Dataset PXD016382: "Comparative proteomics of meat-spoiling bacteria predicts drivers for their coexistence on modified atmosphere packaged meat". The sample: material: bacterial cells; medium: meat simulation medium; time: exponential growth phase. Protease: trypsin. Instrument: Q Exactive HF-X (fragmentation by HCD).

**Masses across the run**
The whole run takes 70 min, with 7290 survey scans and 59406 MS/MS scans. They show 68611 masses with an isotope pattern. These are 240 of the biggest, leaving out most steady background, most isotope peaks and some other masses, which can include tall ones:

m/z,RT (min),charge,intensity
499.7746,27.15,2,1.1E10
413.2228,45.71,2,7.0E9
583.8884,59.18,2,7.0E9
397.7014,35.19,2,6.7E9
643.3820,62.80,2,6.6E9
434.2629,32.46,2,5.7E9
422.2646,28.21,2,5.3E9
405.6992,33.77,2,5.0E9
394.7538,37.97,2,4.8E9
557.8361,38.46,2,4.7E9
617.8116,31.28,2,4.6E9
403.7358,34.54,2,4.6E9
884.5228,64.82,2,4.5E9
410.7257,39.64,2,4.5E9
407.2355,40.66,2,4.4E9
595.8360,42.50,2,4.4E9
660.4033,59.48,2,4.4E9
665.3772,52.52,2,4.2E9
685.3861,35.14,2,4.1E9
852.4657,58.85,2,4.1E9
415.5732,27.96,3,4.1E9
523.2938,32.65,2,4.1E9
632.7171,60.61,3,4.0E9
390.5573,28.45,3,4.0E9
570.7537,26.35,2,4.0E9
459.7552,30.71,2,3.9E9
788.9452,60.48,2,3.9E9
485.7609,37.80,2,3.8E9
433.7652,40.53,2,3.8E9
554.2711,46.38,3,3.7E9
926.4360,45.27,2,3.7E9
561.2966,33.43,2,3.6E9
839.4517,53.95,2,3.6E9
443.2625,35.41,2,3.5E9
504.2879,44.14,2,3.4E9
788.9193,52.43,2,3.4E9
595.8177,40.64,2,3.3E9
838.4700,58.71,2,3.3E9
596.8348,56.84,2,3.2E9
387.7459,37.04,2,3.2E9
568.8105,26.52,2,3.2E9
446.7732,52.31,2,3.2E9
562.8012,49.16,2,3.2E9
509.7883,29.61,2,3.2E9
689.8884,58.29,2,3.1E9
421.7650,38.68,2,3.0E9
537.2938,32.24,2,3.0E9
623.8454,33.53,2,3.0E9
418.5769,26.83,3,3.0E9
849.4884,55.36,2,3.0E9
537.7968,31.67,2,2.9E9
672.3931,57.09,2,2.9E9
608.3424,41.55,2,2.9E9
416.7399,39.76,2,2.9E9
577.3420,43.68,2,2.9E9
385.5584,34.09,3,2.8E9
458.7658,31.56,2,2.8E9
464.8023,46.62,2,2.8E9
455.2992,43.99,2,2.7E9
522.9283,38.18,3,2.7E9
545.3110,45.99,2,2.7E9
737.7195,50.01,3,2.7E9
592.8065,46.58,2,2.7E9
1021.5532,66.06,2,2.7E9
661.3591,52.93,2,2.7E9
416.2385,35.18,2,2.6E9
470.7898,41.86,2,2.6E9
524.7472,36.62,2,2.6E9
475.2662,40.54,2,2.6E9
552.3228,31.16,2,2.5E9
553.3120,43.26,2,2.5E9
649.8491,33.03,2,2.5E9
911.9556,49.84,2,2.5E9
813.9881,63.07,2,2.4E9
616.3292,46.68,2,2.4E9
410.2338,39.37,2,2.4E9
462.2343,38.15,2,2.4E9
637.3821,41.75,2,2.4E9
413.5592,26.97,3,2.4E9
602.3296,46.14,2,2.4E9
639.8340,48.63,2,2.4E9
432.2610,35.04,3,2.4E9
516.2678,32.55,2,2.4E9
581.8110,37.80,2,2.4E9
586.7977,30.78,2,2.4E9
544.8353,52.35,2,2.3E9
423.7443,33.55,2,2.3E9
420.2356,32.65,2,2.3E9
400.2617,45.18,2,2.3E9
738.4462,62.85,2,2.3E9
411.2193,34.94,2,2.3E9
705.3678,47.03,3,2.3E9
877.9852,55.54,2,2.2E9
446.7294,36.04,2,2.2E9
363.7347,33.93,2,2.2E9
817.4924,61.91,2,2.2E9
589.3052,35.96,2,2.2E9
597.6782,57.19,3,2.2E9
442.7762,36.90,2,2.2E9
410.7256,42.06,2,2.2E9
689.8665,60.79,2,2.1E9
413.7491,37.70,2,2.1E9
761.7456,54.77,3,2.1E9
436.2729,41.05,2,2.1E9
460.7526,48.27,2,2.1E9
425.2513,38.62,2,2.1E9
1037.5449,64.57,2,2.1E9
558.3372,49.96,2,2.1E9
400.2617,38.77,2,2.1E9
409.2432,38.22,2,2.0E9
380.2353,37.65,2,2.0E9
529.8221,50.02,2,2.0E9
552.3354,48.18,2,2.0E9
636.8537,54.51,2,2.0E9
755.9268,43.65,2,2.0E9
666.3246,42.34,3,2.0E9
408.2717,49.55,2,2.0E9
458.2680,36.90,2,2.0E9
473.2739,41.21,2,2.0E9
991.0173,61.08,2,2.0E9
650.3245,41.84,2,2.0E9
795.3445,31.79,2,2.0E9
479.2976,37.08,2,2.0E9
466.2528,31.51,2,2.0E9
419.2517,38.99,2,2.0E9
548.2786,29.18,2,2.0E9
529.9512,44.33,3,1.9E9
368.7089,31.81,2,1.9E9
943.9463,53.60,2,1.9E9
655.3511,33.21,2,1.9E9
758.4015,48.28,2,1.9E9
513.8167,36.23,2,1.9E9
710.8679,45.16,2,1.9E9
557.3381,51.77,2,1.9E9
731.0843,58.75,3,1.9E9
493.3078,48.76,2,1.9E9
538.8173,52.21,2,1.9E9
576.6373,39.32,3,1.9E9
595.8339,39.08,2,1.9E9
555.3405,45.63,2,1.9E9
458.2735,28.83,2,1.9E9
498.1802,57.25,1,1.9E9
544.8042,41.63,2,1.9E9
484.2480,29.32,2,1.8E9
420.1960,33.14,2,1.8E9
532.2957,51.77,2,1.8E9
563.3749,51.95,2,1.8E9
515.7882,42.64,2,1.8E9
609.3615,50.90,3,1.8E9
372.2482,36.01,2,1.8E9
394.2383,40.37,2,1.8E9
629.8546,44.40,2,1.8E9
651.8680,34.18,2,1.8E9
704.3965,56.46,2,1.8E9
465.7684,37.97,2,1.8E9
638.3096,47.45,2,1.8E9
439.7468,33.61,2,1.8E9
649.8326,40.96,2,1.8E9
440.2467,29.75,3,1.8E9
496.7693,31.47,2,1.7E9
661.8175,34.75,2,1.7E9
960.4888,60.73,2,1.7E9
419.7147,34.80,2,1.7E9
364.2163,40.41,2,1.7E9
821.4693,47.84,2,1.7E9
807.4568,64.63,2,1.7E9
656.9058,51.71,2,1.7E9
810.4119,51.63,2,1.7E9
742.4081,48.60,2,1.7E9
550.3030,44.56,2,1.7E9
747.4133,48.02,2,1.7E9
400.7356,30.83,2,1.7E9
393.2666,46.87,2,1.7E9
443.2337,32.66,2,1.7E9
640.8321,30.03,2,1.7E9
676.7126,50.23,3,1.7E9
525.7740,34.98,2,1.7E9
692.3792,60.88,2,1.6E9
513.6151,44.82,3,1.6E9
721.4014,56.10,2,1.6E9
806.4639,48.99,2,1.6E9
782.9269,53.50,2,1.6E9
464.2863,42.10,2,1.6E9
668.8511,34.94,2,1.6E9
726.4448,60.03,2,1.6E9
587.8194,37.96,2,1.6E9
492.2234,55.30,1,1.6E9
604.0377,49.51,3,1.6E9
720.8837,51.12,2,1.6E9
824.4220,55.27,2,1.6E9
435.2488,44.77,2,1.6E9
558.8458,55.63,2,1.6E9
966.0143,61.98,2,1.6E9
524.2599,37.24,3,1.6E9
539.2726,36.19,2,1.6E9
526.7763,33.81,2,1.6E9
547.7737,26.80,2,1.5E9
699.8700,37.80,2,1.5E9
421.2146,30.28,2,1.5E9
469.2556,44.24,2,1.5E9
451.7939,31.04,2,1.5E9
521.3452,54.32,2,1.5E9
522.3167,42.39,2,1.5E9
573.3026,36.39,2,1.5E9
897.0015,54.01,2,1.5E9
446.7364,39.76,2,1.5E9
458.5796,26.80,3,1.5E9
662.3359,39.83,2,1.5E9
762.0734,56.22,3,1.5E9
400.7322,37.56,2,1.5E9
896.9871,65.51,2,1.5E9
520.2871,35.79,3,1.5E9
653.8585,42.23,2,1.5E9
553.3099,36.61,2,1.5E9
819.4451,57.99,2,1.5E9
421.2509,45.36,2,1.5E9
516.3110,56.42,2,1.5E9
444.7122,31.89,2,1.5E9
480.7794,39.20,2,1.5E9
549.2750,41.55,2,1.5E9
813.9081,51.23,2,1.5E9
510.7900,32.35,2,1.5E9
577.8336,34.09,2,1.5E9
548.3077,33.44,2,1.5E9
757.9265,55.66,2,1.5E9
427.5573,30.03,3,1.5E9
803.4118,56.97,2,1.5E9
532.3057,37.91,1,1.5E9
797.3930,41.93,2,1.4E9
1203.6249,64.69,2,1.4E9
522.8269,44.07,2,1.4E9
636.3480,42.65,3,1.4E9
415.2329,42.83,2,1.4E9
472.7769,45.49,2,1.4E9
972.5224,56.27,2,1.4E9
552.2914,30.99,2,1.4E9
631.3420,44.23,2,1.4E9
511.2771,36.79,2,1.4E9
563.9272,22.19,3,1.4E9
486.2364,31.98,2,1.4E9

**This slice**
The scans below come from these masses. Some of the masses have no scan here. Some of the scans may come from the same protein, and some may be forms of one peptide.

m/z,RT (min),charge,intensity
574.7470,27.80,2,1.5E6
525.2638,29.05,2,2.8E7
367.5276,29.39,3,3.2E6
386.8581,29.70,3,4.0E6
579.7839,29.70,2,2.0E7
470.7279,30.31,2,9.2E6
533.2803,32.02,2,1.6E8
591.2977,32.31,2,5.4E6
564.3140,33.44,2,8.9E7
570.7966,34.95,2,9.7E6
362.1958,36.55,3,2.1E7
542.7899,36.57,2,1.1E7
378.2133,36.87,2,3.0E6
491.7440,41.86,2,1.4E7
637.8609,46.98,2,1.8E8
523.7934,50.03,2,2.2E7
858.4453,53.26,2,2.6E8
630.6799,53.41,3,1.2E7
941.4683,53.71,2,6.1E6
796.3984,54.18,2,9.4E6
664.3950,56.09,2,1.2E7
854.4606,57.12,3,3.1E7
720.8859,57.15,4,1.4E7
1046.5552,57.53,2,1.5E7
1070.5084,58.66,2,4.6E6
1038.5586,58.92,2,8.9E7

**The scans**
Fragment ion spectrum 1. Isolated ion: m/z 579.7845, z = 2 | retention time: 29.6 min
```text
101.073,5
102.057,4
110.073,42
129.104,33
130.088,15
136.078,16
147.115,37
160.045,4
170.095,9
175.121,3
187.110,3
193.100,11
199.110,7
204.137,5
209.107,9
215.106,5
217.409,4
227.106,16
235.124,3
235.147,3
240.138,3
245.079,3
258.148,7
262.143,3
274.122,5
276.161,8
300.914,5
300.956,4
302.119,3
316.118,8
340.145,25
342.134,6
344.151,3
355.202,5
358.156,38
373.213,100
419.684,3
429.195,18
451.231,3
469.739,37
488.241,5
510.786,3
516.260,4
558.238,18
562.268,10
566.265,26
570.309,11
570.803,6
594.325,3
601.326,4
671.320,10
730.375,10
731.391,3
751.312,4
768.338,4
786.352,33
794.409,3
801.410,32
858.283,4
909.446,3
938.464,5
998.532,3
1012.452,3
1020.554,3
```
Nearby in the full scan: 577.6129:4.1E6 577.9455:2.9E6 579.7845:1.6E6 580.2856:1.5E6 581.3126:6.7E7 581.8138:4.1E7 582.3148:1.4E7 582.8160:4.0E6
Possible sequences:
* GYHAEIDPEK: firm, 99%
Protein: Putative transcriptional regulator, AsnC/Lrp family (BTBSAS_80006, A0A2X0PY00)
Peak assignments: 102.057 = immonium E, 110.073 = immonium H, 129.104 = y1-H2O, 130.088 = y1-NH3, 136.078 = immonium Y, 147.115 = y1, 193.100 = a2, 199.110 = internal PE-CO, 209.107 = internal HA, 227.106 = internal PE, 258.148 = y2-H2O, 276.161 = y2, 340.145 = b3-H2O, 342.134 = internal DPE, 355.202 = y3-H2O, 358.156 = b3, 373.213 = y3, 429.195 = b4, 469.739 = y8^2, 488.241 = y4, 558.238 = b5, 601.326 = y5, 671.320 = b6, 730.375 = y6, 768.338 = b7-H2O, 786.352 = b7, 801.410 = y7, 938.464 = y8, 1012.452 = b9

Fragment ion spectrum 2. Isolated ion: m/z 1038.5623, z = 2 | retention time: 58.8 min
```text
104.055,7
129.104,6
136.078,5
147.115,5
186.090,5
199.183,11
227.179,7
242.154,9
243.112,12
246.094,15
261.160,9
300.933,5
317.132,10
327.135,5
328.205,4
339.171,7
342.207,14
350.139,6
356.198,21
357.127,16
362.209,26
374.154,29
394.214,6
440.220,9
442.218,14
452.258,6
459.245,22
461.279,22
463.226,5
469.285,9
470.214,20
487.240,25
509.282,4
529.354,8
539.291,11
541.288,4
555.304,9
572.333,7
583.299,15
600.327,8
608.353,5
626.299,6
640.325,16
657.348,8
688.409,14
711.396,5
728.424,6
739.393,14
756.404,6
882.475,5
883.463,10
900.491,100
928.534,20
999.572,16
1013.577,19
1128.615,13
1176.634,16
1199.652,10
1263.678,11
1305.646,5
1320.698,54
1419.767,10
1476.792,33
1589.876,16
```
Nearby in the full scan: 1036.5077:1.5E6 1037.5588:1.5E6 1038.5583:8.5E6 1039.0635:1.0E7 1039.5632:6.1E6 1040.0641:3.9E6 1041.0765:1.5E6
Possible sequences:
* MNAGILGVGSYIPDNIVTNK: good, 95%
Protein: Beta-ketoacyl-[acyl-carrier-protein] synthase III (fabH, A0A1D2KCR8)
Peak assignments: 104.055 = immonium M, 129.104 = y1-H2O, 136.078 = immonium Y, 147.115 = y1, 186.090 = internal NA, 199.183 = internal IL-CO, 227.179 = internal IL, 242.154 = internal AGI, 243.112 = internal NAG, 246.094 = b2, 261.160 = y2, 317.132 = b3, 327.135 = internal PDN, 356.198 = internal NAGI, 357.127 = b4-NH3, 362.209 = y3, 374.154 = b4, 440.220 = internal IPDN, 459.245 = a5, 461.279 = y4, 470.214 = b5-NH3, 487.240 = b5, 539.291 = internal PDNIV, 572.333 = a6, 583.299 = b6-NH3, 600.327 = b6, 640.325 = b7-NH3, 657.348 = b7, 688.409 = y6, 739.393 = b8-NH3, 882.475 = y8-H2O, 883.463 = y8-NH3, 900.491 = y8, 1013.577 = y9, 1176.634 = y10, 1263.678 = y11, 1320.698 = y12, 1419.767 = y13, 1476.792 = y14, 1589.876 = y15

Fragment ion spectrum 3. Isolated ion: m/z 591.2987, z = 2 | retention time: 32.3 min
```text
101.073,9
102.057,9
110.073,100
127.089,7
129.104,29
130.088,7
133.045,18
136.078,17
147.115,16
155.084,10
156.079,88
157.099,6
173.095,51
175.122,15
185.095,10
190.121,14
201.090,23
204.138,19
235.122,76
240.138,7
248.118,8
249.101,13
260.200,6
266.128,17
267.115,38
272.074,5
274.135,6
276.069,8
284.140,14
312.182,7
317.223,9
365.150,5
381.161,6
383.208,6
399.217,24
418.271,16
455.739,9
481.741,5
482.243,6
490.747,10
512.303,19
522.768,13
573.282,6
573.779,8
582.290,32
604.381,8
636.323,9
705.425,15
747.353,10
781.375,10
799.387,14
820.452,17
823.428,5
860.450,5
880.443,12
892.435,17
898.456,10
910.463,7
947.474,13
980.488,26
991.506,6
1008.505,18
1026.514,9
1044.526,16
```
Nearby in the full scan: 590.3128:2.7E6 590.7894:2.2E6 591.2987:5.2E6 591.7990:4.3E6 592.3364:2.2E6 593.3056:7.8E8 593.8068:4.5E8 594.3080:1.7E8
Possible sequences:
* HPSISNYVQH: firm, 99%
Protein: Beta-ketoacyl-[acyl-carrier-protein] synthase III (fabH, A0A1D2KCR8)
Peak assignments: 101.073 = immonium Q, 110.073 = immonium H, 136.078 = immonium Y, 156.079 = y1, 157.099 = internal PS-CO, 185.095 = internal PS, 235.122 = b2, 266.128 = y2-H2O, 267.115 = y2-NH3, 284.140 = y2, 365.150 = internal SNY, 383.208 = y3, 522.768 = y9^2, 582.290 = p-H2O^2, 636.323 = b6, 747.353 = y6, 781.375 = b7-H2O, 799.387 = b7, 880.443 = b8-H2O, 898.456 = b8, 947.474 = y8, 1008.505 = b9-H2O, 1026.514 = b9, 1044.526 = y9

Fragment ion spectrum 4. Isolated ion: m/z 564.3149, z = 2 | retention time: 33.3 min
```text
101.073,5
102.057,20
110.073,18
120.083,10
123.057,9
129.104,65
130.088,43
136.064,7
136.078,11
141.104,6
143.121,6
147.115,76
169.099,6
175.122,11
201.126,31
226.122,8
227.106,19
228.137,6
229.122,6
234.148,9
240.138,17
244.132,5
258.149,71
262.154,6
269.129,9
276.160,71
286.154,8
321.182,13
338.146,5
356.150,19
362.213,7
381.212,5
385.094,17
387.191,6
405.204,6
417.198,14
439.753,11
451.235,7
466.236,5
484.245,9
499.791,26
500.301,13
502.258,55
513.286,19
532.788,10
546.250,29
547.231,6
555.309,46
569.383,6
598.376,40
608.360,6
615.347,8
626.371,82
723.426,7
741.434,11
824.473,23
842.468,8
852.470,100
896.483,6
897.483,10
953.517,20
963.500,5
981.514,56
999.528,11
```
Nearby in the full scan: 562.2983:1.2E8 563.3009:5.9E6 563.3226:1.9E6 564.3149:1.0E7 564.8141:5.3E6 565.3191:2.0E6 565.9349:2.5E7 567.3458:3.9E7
Possible sequences:
* ERLNLPEEK: firm, 99%
Protein: Beta-ketoacyl-[acyl-carrier-protein] synthase III (fabH, A0A1D2KCR8)
Peak assignments: 102.057 = a1, 129.104 = y1-H2O, 130.088 = y1-NH3, 147.115 = y1, 227.106 = internal PE, 228.137 = internal LN, 258.149 = y2-H2O, 269.129 = b2-NH3, 276.160 = y2, 286.154 = b2, 356.150 = internal PEE, 362.213 = b6^2, 387.191 = y3-H2O, 405.204 = y3, 484.245 = y4-H2O, 499.791 = y8^2, 502.258 = y4, 513.286 = b4, 555.309 = p-H2O^2, 598.376 = a5, 608.360 = b5-H2O, 615.347 = y5, 626.371 = b5, 723.426 = b6, 824.473 = a7, 842.468 = y7, 852.470 = b7, 953.517 = a8, 963.500 = b8-H2O, 981.514 = b8

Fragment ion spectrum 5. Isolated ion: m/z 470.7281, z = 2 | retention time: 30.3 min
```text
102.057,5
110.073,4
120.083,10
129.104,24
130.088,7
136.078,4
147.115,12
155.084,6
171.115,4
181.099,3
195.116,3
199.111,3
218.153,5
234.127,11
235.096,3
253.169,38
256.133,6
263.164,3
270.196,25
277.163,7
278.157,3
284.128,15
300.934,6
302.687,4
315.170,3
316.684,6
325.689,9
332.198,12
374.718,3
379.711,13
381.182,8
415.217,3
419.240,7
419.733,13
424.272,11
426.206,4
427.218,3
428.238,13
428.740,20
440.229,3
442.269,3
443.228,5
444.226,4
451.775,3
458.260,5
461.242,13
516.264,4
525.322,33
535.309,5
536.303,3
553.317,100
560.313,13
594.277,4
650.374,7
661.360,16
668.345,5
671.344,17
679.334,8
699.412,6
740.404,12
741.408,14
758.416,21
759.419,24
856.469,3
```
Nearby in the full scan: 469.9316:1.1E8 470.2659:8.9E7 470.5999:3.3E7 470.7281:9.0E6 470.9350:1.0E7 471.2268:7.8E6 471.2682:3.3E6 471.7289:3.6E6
Possible sequences:
* NFYTHMK: good, 90%
Protein: Magnesium transporter (BTBSAS_30075, A0A1D2K7D8)
Peak assignments: 110.073 = immonium H, 120.083 = immonium F, 129.104 = y1-H2O, 130.088 = y1-NH3, 136.078 = immonium Y, 147.115 = y1, 234.127 = a2, 278.157 = y2, 415.217 = y3, 516.264 = y4, 679.334 = y5
Likely co-fragmented peptide: LRPGEPPTVENAK, charge 3, m/z 469.93; its peaks: 218.153 = y2, 270.196 = b2, 332.198 = y3, 424.272 = b4, 461.242 = y4, 553.317 = b5, 560.313 = y5, 650.374 = b6, 661.360 = y6, 758.416 = y7

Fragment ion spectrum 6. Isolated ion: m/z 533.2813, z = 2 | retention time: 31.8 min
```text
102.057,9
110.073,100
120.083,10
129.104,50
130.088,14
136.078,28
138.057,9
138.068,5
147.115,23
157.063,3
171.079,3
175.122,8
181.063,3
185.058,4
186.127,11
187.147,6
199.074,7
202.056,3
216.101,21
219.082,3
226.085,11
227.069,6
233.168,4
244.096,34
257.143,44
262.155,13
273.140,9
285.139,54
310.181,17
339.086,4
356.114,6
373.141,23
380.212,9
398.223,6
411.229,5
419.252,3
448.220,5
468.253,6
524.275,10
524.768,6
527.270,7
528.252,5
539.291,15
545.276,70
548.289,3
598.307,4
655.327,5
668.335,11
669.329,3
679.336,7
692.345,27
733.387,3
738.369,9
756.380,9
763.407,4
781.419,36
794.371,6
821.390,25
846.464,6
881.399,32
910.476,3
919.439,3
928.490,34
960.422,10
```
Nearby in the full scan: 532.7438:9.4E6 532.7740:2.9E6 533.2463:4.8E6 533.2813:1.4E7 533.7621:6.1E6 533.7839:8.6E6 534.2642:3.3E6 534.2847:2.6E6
Possible sequences:
* HFIEAGTYK: firm, 99%
Protein: Beta-ketoacyl-[acyl-carrier-protein] synthase III (fabH, A0A1D2KCR8)
Peak assignments: 102.057 = immonium E, 110.073 = immonium H, 120.083 = immonium F, 129.104 = y1-H2O, 130.088 = y1-NH3, 136.078 = immonium Y, 147.115 = y1, 257.143 = a2, 285.139 = b2, 310.181 = y2, 380.212 = b3-H2O, 398.223 = b3, 411.229 = y3, 468.253 = y4, 524.275 = p-H2O^2, 524.768 = p-NH3^2, 527.270 = b4, 539.291 = y5, 598.307 = b5, 655.327 = b6, 668.335 = y6, 738.369 = b7-H2O, 756.380 = b7, 763.407 = y7-H2O, 781.419 = y7, 910.476 = y8-H2O, 919.439 = b8, 928.490 = y8
Likely co-fragmented peptide: NEEFPGESR, charge 2, m/z 532.74; its peaks: 175.122 = y1, 244.096 = b2, 262.155 = y2, 373.141 = b3, 448.220 = y4, 545.276 = y5, 692.345 = y6, 821.390 = y7

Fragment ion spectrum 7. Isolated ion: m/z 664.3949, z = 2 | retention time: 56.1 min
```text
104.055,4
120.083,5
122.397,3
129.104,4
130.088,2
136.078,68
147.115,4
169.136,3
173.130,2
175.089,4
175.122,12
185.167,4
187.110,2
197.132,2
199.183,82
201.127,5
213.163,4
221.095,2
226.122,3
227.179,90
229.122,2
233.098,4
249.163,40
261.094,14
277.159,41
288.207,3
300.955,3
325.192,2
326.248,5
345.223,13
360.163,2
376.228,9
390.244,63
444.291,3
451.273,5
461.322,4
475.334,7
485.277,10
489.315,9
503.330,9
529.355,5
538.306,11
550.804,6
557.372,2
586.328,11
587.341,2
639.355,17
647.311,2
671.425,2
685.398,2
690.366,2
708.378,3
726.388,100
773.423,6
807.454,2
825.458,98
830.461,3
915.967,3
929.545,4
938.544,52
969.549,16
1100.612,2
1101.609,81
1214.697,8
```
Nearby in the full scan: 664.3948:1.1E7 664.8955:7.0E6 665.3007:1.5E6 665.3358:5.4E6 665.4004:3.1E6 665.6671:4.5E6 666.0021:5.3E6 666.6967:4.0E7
Possible sequences:
* ILYLVSTSYLR: firm, 99%
Protein: Magnesium transporter (BTBSAS_30075, A0A1D2K7D8)
Peak assignments: 136.078 = immonium Y, 175.122 = y1, 185.167 = internal LV-CO, 187.110 = internal VS, 199.183 = a2, 213.163 = internal LV, 227.179 = b2, 249.163 = internal LY-CO, 277.159 = internal LY, 288.207 = y2, 376.228 = internal YLV, 390.244 = b3, 451.273 = y3, 475.334 = a4, 489.315 = internal LYLV, 503.330 = b4, 538.306 = y4, 639.355 = y5, 671.425 = b6-H2O, 708.378 = y6-H2O, 726.388 = y6, 807.454 = y7-H2O, 825.458 = y7, 938.544 = y8, 1101.609 = y9, 1214.697 = y10

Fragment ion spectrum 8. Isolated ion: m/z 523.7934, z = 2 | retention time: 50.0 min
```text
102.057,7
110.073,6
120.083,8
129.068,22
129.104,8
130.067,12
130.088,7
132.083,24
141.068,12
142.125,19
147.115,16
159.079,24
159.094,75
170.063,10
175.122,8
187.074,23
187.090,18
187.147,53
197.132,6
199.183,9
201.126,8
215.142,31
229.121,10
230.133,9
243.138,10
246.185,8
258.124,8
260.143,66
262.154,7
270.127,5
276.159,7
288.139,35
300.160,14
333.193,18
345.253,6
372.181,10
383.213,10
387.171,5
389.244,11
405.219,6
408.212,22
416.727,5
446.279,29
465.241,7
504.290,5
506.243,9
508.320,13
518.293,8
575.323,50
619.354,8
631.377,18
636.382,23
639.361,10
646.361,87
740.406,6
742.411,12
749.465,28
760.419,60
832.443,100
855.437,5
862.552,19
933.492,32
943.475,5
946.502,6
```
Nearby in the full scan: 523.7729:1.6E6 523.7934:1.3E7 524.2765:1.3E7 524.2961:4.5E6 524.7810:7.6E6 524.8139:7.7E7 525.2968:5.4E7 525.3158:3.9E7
Possible sequences:
* ITWAELASR: firm, 99%
Protein: Putative transcriptional regulator, AsnC/Lrp family (BTBSAS_80006, A0A2X0PY00)
Peak assignments: 102.057 = immonium E, 141.068 = internal AS-H2O, 159.079 = internal AS, 159.094 = immonium W, 175.122 = y1, 187.147 = a2, 197.132 = b2-H2O, 215.142 = b2, 243.138 = internal EL, 262.154 = y2, 333.193 = y3, 383.213 = b3-H2O, 387.171 = internal WAE, 408.212 = y7-NH3^2, 416.727 = y7^2, 446.279 = y4, 575.323 = y5, 646.361 = y6, 832.443 = y7, 933.492 = y8
Likely co-fragmented peptide: TWELELEK, charge 2, m/z 524.28; its peaks: 147.115 = y1, 276.159 = y2, 288.139 = b2, 389.244 = y3, 518.293 = y4, 631.377 = y5, 760.419 = y6, 946.502 = y7

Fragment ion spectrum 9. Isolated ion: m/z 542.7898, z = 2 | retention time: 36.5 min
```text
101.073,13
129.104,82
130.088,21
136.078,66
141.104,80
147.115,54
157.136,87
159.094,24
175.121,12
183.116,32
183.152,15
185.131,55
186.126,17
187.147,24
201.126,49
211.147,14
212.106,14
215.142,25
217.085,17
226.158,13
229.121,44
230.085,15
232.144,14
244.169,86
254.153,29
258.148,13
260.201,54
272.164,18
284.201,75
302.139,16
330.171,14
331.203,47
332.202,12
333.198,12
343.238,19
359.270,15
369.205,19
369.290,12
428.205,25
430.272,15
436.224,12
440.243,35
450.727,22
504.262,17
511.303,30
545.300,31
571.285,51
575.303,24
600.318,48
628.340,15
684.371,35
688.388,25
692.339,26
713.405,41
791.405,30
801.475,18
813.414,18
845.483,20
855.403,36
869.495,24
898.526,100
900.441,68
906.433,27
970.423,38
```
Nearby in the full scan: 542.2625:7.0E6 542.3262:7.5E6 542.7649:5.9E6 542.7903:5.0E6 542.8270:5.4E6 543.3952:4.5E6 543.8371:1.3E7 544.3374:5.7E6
Possible sequences:
* ALSELMAHGR: firm, 99%
Protein: Putative transcriptional regulator, AsnC/Lrp family (BTBSAS_80006, A0A2X0PY00)
Peak assignments: 157.136 = a2, 175.121 = y1, 185.131 = b2, 232.144 = y2, 244.169 = a3, 254.153 = b3-H2O, 272.164 = b3, 330.171 = internal LSE, 369.205 = y3, 440.243 = y4, 450.727 = y8^2, 571.285 = y5, 684.371 = y6, 813.414 = y7, 900.441 = y8
Likely co-fragmented peptide: IDYM[Oxidation]DVSPK, charge 2, m/z 542.26; its peaks: 147.115 = y1, 229.121 = b2, 331.203 = y3, 430.272 = y4, 545.300 = y5, 692.339 = y6, 855.403 = y7

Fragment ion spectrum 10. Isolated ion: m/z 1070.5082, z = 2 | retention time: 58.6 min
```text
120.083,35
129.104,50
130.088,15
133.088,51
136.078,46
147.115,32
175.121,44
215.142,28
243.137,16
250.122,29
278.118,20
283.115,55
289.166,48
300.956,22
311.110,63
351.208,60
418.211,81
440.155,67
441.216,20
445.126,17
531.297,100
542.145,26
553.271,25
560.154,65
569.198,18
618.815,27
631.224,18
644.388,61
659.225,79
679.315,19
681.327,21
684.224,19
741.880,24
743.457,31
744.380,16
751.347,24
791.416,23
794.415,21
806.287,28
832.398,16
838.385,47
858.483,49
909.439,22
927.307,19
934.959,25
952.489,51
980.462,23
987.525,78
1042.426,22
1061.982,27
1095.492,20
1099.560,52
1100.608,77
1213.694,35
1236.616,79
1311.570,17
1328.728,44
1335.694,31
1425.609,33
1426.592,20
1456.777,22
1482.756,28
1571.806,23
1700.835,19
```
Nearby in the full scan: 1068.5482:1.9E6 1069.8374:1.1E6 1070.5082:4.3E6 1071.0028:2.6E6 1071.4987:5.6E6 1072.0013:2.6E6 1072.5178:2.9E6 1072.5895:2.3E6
Possible sequences:
* M[Oxidation]YEEDQDLLEDVIIENR: firm, 99%
Protein: Magnesium transporter (BTBSAS_30075, A0A1D2K7D8)
Peak assignments: 136.078 = immonium Y, 175.121 = y1, 215.142 = internal LE-CO, 243.137 = internal LE, 283.115 = a2, 289.166 = y2, 311.110 = b2, 418.211 = y3, 440.155 = b3, 531.297 = y4, 569.198 = b4, 644.388 = y5, 684.224 = b5, 743.457 = y6, 858.483 = y7, 927.307 = b7, 987.525 = y8, 1061.982 = p-NH3^2, 1100.608 = y9, 1213.694 = y10, 1328.728 = y11, 1456.777 = y12, 1571.806 = y13, 1700.835 = y14

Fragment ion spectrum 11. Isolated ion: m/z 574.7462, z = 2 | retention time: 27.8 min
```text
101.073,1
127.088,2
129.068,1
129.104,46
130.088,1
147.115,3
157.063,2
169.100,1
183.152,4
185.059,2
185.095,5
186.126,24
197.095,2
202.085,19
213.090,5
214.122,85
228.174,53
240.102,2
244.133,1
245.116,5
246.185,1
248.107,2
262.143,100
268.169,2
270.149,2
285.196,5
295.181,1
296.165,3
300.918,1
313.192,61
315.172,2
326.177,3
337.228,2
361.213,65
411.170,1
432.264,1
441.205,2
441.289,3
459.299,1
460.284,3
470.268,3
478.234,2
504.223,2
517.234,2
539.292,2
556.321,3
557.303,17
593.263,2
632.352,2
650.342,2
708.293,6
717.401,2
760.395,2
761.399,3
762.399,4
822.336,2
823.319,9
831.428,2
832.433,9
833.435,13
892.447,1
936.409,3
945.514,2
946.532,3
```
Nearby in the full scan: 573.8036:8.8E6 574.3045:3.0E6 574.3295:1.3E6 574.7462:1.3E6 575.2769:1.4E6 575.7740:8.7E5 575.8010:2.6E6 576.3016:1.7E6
Possible sequences:
* DPLDN[Deamidated]DESSR: good, 85%
Protein: Magnesium transporter (BTBSAS_30075, A0A1D2K7D8)
Peak assignments: 185.095 = a2, 213.090 = b2, 326.177 = b3, 441.205 = b4, 478.234 = y4, 517.234 = y9^2, 593.263 = y5, 708.293 = y6, 823.319 = y7, 936.409 = y8

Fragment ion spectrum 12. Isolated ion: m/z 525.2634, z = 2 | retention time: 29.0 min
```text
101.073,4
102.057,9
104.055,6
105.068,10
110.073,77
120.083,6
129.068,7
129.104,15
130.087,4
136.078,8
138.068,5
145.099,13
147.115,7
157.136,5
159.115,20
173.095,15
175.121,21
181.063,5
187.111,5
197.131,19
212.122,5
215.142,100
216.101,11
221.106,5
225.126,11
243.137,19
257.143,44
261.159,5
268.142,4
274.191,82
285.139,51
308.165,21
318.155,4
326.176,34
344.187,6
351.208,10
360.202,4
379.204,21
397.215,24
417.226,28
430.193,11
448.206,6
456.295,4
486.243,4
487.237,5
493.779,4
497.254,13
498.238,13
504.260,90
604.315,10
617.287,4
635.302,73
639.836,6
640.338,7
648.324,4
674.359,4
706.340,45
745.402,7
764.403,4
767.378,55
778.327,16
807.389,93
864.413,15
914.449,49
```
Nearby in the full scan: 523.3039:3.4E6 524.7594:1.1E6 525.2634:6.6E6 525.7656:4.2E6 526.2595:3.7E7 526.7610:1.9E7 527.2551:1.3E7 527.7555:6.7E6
Possible sequences:
* EITAMSGGQR: firm, 99%
Protein: ABC transporter ATP-binding protein (potA, A0A1D2K0H1)
Peak assignments: 101.073 = immonium Q, 102.057 = a1, 104.055 = immonium M, 145.099 = internal TA-CO, 173.095 = internal TA, 175.121 = y1, 215.142 = a2, 225.126 = b2-H2O, 243.137 = b2, 318.155 = y6^2, 326.176 = b3-H2O, 344.187 = b3, 360.202 = y3, 397.215 = b4-H2O, 417.226 = y4, 487.237 = y5-NH3, 504.260 = y5, 617.287 = y6-H2O, 635.302 = y6, 706.340 = y7, 807.389 = y8
Likely co-fragmented peptide: HFYTNDVR, charge 2, m/z 526.26; its peaks: 274.191 = y2, 285.139 = b2, 448.206 = b3, 604.315 = y5, 767.378 = y6, 778.327 = b6, 914.449 = y7

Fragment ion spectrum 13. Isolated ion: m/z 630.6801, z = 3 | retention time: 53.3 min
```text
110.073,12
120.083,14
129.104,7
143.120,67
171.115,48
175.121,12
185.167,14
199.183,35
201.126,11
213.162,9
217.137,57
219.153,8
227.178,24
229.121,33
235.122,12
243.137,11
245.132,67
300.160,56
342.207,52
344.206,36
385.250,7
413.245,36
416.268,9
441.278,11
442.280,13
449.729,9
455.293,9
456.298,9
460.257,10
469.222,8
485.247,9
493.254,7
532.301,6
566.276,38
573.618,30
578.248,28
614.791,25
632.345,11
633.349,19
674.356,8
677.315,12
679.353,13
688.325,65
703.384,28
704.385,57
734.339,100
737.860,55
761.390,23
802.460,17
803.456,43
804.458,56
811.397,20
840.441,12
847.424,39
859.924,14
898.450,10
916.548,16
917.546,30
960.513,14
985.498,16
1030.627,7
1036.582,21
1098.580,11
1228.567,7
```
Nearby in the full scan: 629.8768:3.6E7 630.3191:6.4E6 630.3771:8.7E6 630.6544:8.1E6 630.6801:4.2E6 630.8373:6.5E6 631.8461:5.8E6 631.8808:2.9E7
Possible sequences:
* AGIEKEELDLLIPHQAN: fair, 80%
Protein: Beta-ketoacyl-[acyl-carrier-protein] synthase III (fabH, A0A1D2KCR8), if the peptide is right
Peak assignments: 110.073 = immonium H, 469.222 = y4, 493.254 = b9^2, 566.276 = y5, 679.353 = y6, 985.498 = b9, 1098.580 = b10

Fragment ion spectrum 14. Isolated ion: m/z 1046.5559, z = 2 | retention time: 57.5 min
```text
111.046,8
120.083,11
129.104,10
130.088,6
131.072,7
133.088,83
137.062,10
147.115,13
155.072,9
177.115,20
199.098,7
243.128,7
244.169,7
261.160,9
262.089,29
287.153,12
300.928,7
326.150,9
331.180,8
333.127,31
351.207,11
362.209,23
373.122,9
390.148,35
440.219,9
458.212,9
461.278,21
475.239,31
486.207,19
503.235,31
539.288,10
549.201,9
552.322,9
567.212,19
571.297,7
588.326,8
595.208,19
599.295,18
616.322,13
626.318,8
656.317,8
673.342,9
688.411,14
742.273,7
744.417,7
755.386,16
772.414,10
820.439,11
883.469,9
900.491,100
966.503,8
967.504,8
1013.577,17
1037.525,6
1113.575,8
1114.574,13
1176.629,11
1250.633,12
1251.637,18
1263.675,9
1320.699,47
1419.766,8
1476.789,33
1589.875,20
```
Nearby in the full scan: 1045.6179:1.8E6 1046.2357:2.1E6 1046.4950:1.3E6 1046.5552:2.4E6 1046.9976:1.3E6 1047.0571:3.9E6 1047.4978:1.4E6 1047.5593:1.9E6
Compared with scan 2, this peptide measures about 15.99 Da heavier. Recurring here: that scan's y6, y8, y9, y11, y12, y13, y14 and y15. Moved by the same mass: that scan's b2 to 262.089, b3 to 333.127, b4 to 390.148, b5 to 503.235, b6 to 616.322.
Possible sequences:
* M[Oxidation]NAGILGVGSYIPDNIVTNK: firm, 98%
Protein: Beta-ketoacyl-[acyl-carrier-protein] synthase III (fabH, A0A1D2KCR8)
Peak assignments: 129.104 = y1-H2O, 130.088 = y1-NH3, 147.115 = y1, 261.160 = y2, 262.089 = b2, 326.150 = b4-CH4SO, 333.127 = b3, 362.209 = y3, 373.122 = b4-NH3, 390.148 = b4, 440.219 = internal IPDN, 461.278 = y4, 475.239 = a5, 486.207 = b5-NH3, 503.235 = b5, 539.288 = internal PDNIV, 552.322 = b6-CH4SO, 588.326 = a6, 599.295 = b6-NH3, 616.322 = b6, 656.317 = b7-NH3, 673.342 = b7, 688.411 = y6, 744.417 = a8, 755.386 = b8-NH3, 772.414 = b8, 883.469 = y8-NH3, 900.491 = y8, 1013.577 = y9, 1263.675 = y11, 1320.699 = y12, 1419.766 = y13, 1476.789 = y14, 1589.875 = y15

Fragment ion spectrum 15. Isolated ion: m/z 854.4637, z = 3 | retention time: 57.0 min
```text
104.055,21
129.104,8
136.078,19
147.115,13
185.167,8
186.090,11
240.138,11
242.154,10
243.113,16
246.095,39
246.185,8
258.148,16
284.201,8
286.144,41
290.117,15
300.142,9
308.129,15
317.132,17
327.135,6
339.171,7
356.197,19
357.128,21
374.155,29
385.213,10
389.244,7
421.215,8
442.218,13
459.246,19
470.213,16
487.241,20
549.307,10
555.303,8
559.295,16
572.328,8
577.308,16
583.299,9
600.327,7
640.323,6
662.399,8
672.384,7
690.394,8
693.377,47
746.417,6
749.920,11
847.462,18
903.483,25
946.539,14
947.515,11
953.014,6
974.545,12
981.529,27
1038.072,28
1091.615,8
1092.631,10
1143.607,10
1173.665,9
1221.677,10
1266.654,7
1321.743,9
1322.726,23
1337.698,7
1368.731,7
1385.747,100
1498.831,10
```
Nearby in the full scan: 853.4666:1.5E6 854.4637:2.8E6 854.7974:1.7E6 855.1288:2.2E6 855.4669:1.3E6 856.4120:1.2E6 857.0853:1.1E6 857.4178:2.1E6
Against scan 2, the neutral mass is about 485.26 Da heavier. Recurring here: scan 2's b2, b3, b4, b5, b6 and y1. Shifted by that mass: scan 2's y2 to 746.417 (y6 here), y3 to 847.462 (y7 here), y4 to 946.539 (y8 here), y6 to 1173.665 (y10 here), y8 to 1385.747 (y12 here).
Possible sequences:
* MNAGILGVGSYIPDNIVTNKDLEK: firm, 98%
Protein: Beta-ketoacyl-[acyl-carrier-protein] synthase III (fabH, A0A1D2KCR8)
Peak assignments: 104.055 = immonium M, 129.104 = y1-H2O, 136.078 = immonium Y, 147.115 = y1, 186.090 = internal NA, 242.154 = internal AGI, 243.113 = internal NAG, 246.095 = b2, 258.148 = y2-H2O, 284.201 = internal GIL, 290.117 = internal GSY-H2O, 308.129 = internal GSY, 317.132 = b3, 327.135 = internal PDN, 356.197 = internal NAGI, 357.128 = b4-NH3, 374.155 = b4, 389.244 = y3, 421.215 = internal GSYI, 459.246 = a5, 470.213 = b5-NH3, 487.241 = b5, 572.328 = a6, 583.299 = b6-NH3, 600.327 = b6, 640.323 = b7-NH3, 693.377 = y12^2, 746.417 = y6, 749.920 = y13^2, 847.462 = y7, 903.483 = y16^2, 946.539 = y8, 953.014 = y17^2, 981.529 = y18^2, 1038.072 = y19^2, 1143.607 = b22^2, 1173.665 = y10, 1368.731 = y12-NH3, 1385.747 = y12, 1498.831 = y13

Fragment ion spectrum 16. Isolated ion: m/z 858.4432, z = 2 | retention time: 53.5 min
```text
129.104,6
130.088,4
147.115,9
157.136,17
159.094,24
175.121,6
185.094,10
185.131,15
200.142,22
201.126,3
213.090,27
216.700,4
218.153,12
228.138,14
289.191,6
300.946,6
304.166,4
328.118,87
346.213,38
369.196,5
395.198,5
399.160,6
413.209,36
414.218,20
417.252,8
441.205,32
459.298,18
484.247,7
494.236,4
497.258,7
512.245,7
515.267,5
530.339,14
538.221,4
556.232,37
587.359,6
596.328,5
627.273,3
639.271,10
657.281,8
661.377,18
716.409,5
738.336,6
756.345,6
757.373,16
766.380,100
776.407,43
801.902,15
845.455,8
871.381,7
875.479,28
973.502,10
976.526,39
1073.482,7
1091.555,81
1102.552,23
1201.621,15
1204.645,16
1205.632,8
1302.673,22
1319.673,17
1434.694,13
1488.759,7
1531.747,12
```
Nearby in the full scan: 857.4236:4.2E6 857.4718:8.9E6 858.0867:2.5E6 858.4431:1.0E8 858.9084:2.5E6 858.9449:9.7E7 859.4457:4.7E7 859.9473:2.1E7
Possible sequences:
* IAPDDIDTVDMAIGAAK: firm, 99%
Protein: Beta-ketoacyl-[acyl-carrier-protein] synthase III (fabH, A0A1D2KCR8)
Peak assignments: 129.104 = y1-H2O, 130.088 = y1-NH3, 147.115 = y1, 157.136 = a2, 185.094 = internal PD-CO, 185.131 = b2, 200.142 = y2-H2O, 201.126 = y2-NH3, 213.090 = internal PD, 218.153 = y2, 289.191 = y3, 328.118 = internal PDD, 346.213 = y4, 399.160 = internal APDD, 441.205 = internal PDDI, 459.298 = y5, 484.247 = a5, 494.236 = b5-H2O, 512.245 = b5, 530.339 = y6, 556.232 = internal PDDID, 657.281 = internal PDDIDT, 661.377 = y7, 757.373 = y15-H2O^2, 766.380 = y15^2, 776.407 = y8, 801.902 = y16^2, 875.479 = y9, 976.526 = y10, 1091.555 = y11, 1204.645 = y12, 1319.673 = y13, 1434.694 = y14, 1531.747 = y15
Likely co-fragmented peptide: NLWTVEQEEAVIER, charge 2, m/z 858.45; its peaks: 175.121 = y1, 228.138 = b2, 304.166 = y2, 414.218 = b3, 417.252 = y3, 515.267 = b4, 587.359 = y5, 973.502 = y8, 1102.552 = y9, 1201.621 = y10, 1302.673 = y11, 1488.759 = y12

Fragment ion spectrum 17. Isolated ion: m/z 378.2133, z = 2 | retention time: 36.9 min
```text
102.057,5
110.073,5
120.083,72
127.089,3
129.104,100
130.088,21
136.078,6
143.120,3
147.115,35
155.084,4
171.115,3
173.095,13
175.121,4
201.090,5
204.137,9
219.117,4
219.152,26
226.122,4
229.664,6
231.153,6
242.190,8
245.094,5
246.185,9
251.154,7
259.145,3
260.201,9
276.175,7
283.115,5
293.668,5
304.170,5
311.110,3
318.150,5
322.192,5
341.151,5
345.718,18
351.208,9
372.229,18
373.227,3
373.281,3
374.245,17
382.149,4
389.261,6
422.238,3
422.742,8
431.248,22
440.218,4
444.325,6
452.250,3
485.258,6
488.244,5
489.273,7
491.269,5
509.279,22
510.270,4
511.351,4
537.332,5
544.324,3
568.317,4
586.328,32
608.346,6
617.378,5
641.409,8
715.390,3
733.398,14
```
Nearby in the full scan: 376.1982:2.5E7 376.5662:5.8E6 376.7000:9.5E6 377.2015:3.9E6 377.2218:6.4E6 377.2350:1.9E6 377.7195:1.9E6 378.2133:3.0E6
Possible sequences:
* FVGTFGK: firm, 99%
Protein: Putative membrane protein (BTBSAS_10158, A0A2X0RVV5)
Peak assignments: 120.083 = immonium F, 129.104 = y1-H2O, 130.088 = y1-NH3, 147.115 = y1, 204.137 = y2, 219.152 = a2, 276.175 = a3, 304.170 = b3, 351.208 = y3, 491.269 = y5-H2O, 509.279 = y5, 608.346 = y6

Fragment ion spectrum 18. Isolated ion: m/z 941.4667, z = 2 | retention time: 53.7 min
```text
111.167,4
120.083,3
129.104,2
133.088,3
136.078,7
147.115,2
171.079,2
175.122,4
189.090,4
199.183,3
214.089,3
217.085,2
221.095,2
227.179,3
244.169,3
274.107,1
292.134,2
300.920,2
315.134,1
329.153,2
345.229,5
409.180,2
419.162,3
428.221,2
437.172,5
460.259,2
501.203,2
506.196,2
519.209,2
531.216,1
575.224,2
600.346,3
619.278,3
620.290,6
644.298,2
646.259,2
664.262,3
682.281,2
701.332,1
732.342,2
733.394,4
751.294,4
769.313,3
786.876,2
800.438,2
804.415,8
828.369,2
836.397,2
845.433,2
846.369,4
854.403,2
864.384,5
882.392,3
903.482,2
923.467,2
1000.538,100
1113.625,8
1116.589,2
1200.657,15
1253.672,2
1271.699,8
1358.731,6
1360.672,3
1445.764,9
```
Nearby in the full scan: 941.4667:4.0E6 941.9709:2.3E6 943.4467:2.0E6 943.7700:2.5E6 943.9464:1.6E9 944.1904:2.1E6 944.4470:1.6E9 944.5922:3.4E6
Possible sequences:
* YGN[Deamidated]TSSASIPVALC[Carbamidomethyl]DAVR: good, 95%
Protein: Beta-ketoacyl-[acyl-carrier-protein] synthase III (fabH, A0A1D2KCR8)
Peak assignments: 136.078 = immonium Y, 171.079 = internal TS-H2O, 175.122 = y1, 189.090 = internal TS, 217.085 = internal N[Deamidated]T, 221.095 = b2, 274.107 = internal GN[Deamidated]T, 345.229 = y3, 409.180 = a4, 419.162 = b4-H2O, 437.172 = b4, 460.259 = y4, 506.196 = b5-H2O, 620.290 = y5, 664.262 = b7-H2O, 682.281 = b7, 751.294 = b8-H2O, 769.313 = b8, 804.415 = y7, 854.403 = a9, 864.384 = b9-H2O, 882.392 = b9, 903.482 = y8, 1000.538 = y9, 1113.625 = y10, 1200.657 = y11, 1271.699 = y12, 1358.731 = y13, 1445.764 = y14

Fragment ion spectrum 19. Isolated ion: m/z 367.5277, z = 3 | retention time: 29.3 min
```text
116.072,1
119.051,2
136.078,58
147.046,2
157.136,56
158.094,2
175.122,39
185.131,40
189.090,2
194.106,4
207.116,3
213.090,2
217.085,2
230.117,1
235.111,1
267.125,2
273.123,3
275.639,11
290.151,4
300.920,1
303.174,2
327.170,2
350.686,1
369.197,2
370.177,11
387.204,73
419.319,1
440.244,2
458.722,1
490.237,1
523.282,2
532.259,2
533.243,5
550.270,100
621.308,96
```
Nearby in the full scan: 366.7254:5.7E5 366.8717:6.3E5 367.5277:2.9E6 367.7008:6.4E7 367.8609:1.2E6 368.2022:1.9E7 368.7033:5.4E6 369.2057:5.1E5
Compared with scan 9, this peptide measures about 16.00 Da heavier. The peaks in common include scan 9's b2, y1 and y4. Shifted by that mass, divided by the ion's charge: that scan's y8^2 to 458.722.
Possible sequences:
* ALSELM[Oxidation]AHGR: firm, 98%
Protein: Putative transcriptional regulator, AsnC/Lrp family (BTBSAS_80006, A0A2X0PY00)
Peak assignments: 157.136 = a2, 158.094 = y1-NH3, 175.122 = y1, 185.131 = b2, 350.686 = y6^2, 440.244 = y4, 458.722 = y8^2, 523.282 = y5-CH4SO

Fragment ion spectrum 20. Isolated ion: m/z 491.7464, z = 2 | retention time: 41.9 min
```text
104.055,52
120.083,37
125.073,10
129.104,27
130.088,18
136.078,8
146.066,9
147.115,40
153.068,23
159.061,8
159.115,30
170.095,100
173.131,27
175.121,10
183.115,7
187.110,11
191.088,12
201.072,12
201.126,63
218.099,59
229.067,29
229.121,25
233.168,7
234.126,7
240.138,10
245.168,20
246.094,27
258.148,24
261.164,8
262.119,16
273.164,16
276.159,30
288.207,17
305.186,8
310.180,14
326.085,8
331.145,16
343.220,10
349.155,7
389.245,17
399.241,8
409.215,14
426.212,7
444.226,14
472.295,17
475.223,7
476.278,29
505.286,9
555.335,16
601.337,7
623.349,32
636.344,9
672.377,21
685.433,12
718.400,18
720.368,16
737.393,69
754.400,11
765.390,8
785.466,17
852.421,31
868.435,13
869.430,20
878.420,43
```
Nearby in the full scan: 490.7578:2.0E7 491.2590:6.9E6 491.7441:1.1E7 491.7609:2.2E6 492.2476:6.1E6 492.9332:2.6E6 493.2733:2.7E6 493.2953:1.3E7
Possible sequences:
* NMNFSIEK: firm, 99%
Protein: ABC transporter ATP-binding protein (potA, A0A1D2K0H1)
Peak assignments: 104.055 = immonium M, 120.083 = immonium F, 129.104 = y1-H2O, 130.088 = y1-NH3, 147.115 = y1, 218.099 = a2, 229.067 = b2-NH3, 246.094 = b2, 258.148 = y2-H2O, 276.159 = y2, 331.145 = internal NFS-H2O, 349.155 = internal NFS, 389.245 = y3, 426.212 = y7-NH3^2, 476.278 = y4, 623.349 = y5, 720.368 = y6-NH3, 737.393 = y6, 868.435 = y7
Likely co-fragmented peptide: MSENIFDK, charge 2, m/z 492.24; its peaks: 409.215 = y3, 636.344 = y5, 765.390 = y6, 852.421 = y7

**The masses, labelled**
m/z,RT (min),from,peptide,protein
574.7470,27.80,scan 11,DPLDN[Deamidated]DESSR,Magnesium transporter (A0A1D2K7D8)
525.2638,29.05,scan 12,EITAMSGGQR,potA
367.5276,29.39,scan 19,ALSELM[Oxidation]AHGR,"Putative transcriptional regulator, AsnC/Lrp family (A0A2X0PY00)"
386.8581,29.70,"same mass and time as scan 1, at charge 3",GYHAEIDPEK,"Putative transcriptional regulator, AsnC/Lrp family (A0A2X0PY00)"
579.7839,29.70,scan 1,GYHAEIDPEK,"Putative transcriptional regulator, AsnC/Lrp family (A0A2X0PY00)"
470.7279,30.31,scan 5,NFYTHMK,Magnesium transporter (A0A1D2K7D8)
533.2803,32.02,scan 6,HFIEAGTYK,fabH
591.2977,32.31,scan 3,HPSISNYVQH,fabH
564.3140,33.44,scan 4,ERLNLPEEK,fabH
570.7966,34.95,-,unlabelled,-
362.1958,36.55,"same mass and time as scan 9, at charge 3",ALSELMAHGR,"Putative transcriptional regulator, AsnC/Lrp family (A0A2X0PY00)"
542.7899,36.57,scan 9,ALSELMAHGR,"Putative transcriptional regulator, AsnC/Lrp family (A0A2X0PY00)"
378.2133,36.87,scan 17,FVGTFGK,Putative membrane protein (A0A2X0RVV5)
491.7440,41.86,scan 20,NMNFSIEK,potA
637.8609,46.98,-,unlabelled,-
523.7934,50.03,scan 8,ITWAELASR,"Putative transcriptional regulator, AsnC/Lrp family (A0A2X0PY00)"
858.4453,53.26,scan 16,IAPDDIDTVDMAIGAAK,fabH
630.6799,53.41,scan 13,AGIEKEELDLLIPHQAN (uncertain),"fabH, if the peptide is right"
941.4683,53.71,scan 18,YGN[Deamidated]TSSASIPVALC[Carbamidomethyl]DAVR,fabH
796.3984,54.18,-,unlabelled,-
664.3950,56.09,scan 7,ILYLVSTSYLR,Magnesium transporter (A0A1D2K7D8)
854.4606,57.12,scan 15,MNAGILGVGSYIPDNIVTNKDLEK,fabH
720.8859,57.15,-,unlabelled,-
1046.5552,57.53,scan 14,M[Oxidation]NAGILGVGSYIPDNIVTNK,fabH
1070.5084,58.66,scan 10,M[Oxidation]YEEDQDLLEDVIIENR,Magnesium transporter (A0A1D2K7D8)
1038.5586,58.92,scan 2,MNAGILGVGSYIPDNIVTNK,fabH

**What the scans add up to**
- Scans 1, 8, 9 and 19: 3 peptides of Putative transcriptional regulator, AsnC/Lrp family (BTBSAS_80006, A0A2X0PY00). These scans cover residues 10-28 and 51-60 of its 155 residues.
- Scans 2, 3, 4, 6, 14, 15, 16 and 18: 7 peptides of Beta-ketoacyl-[acyl-carrier-protein] synthase III (fabH, A0A1D2KCR8). These scans cover residues 1-24, 44-60, 87-96, 124-132, 249-257 and 265-282 of its 312 residues. Scan 13 may belong here too.
- Scans 5, 7, 10 and 11: 4 peptides of Magnesium transporter (BTBSAS_30075, A0A1D2K7D8). These scans cover residues 52-61, 124-130, 137-147 and 207-223 of its 314 residues.
- Scans 12 and 20: 2 peptides of ABC transporter ATP-binding protein (potA, A0A1D2K0H1). These scans cover residues 23-30 and 132-141 of its 362 residues.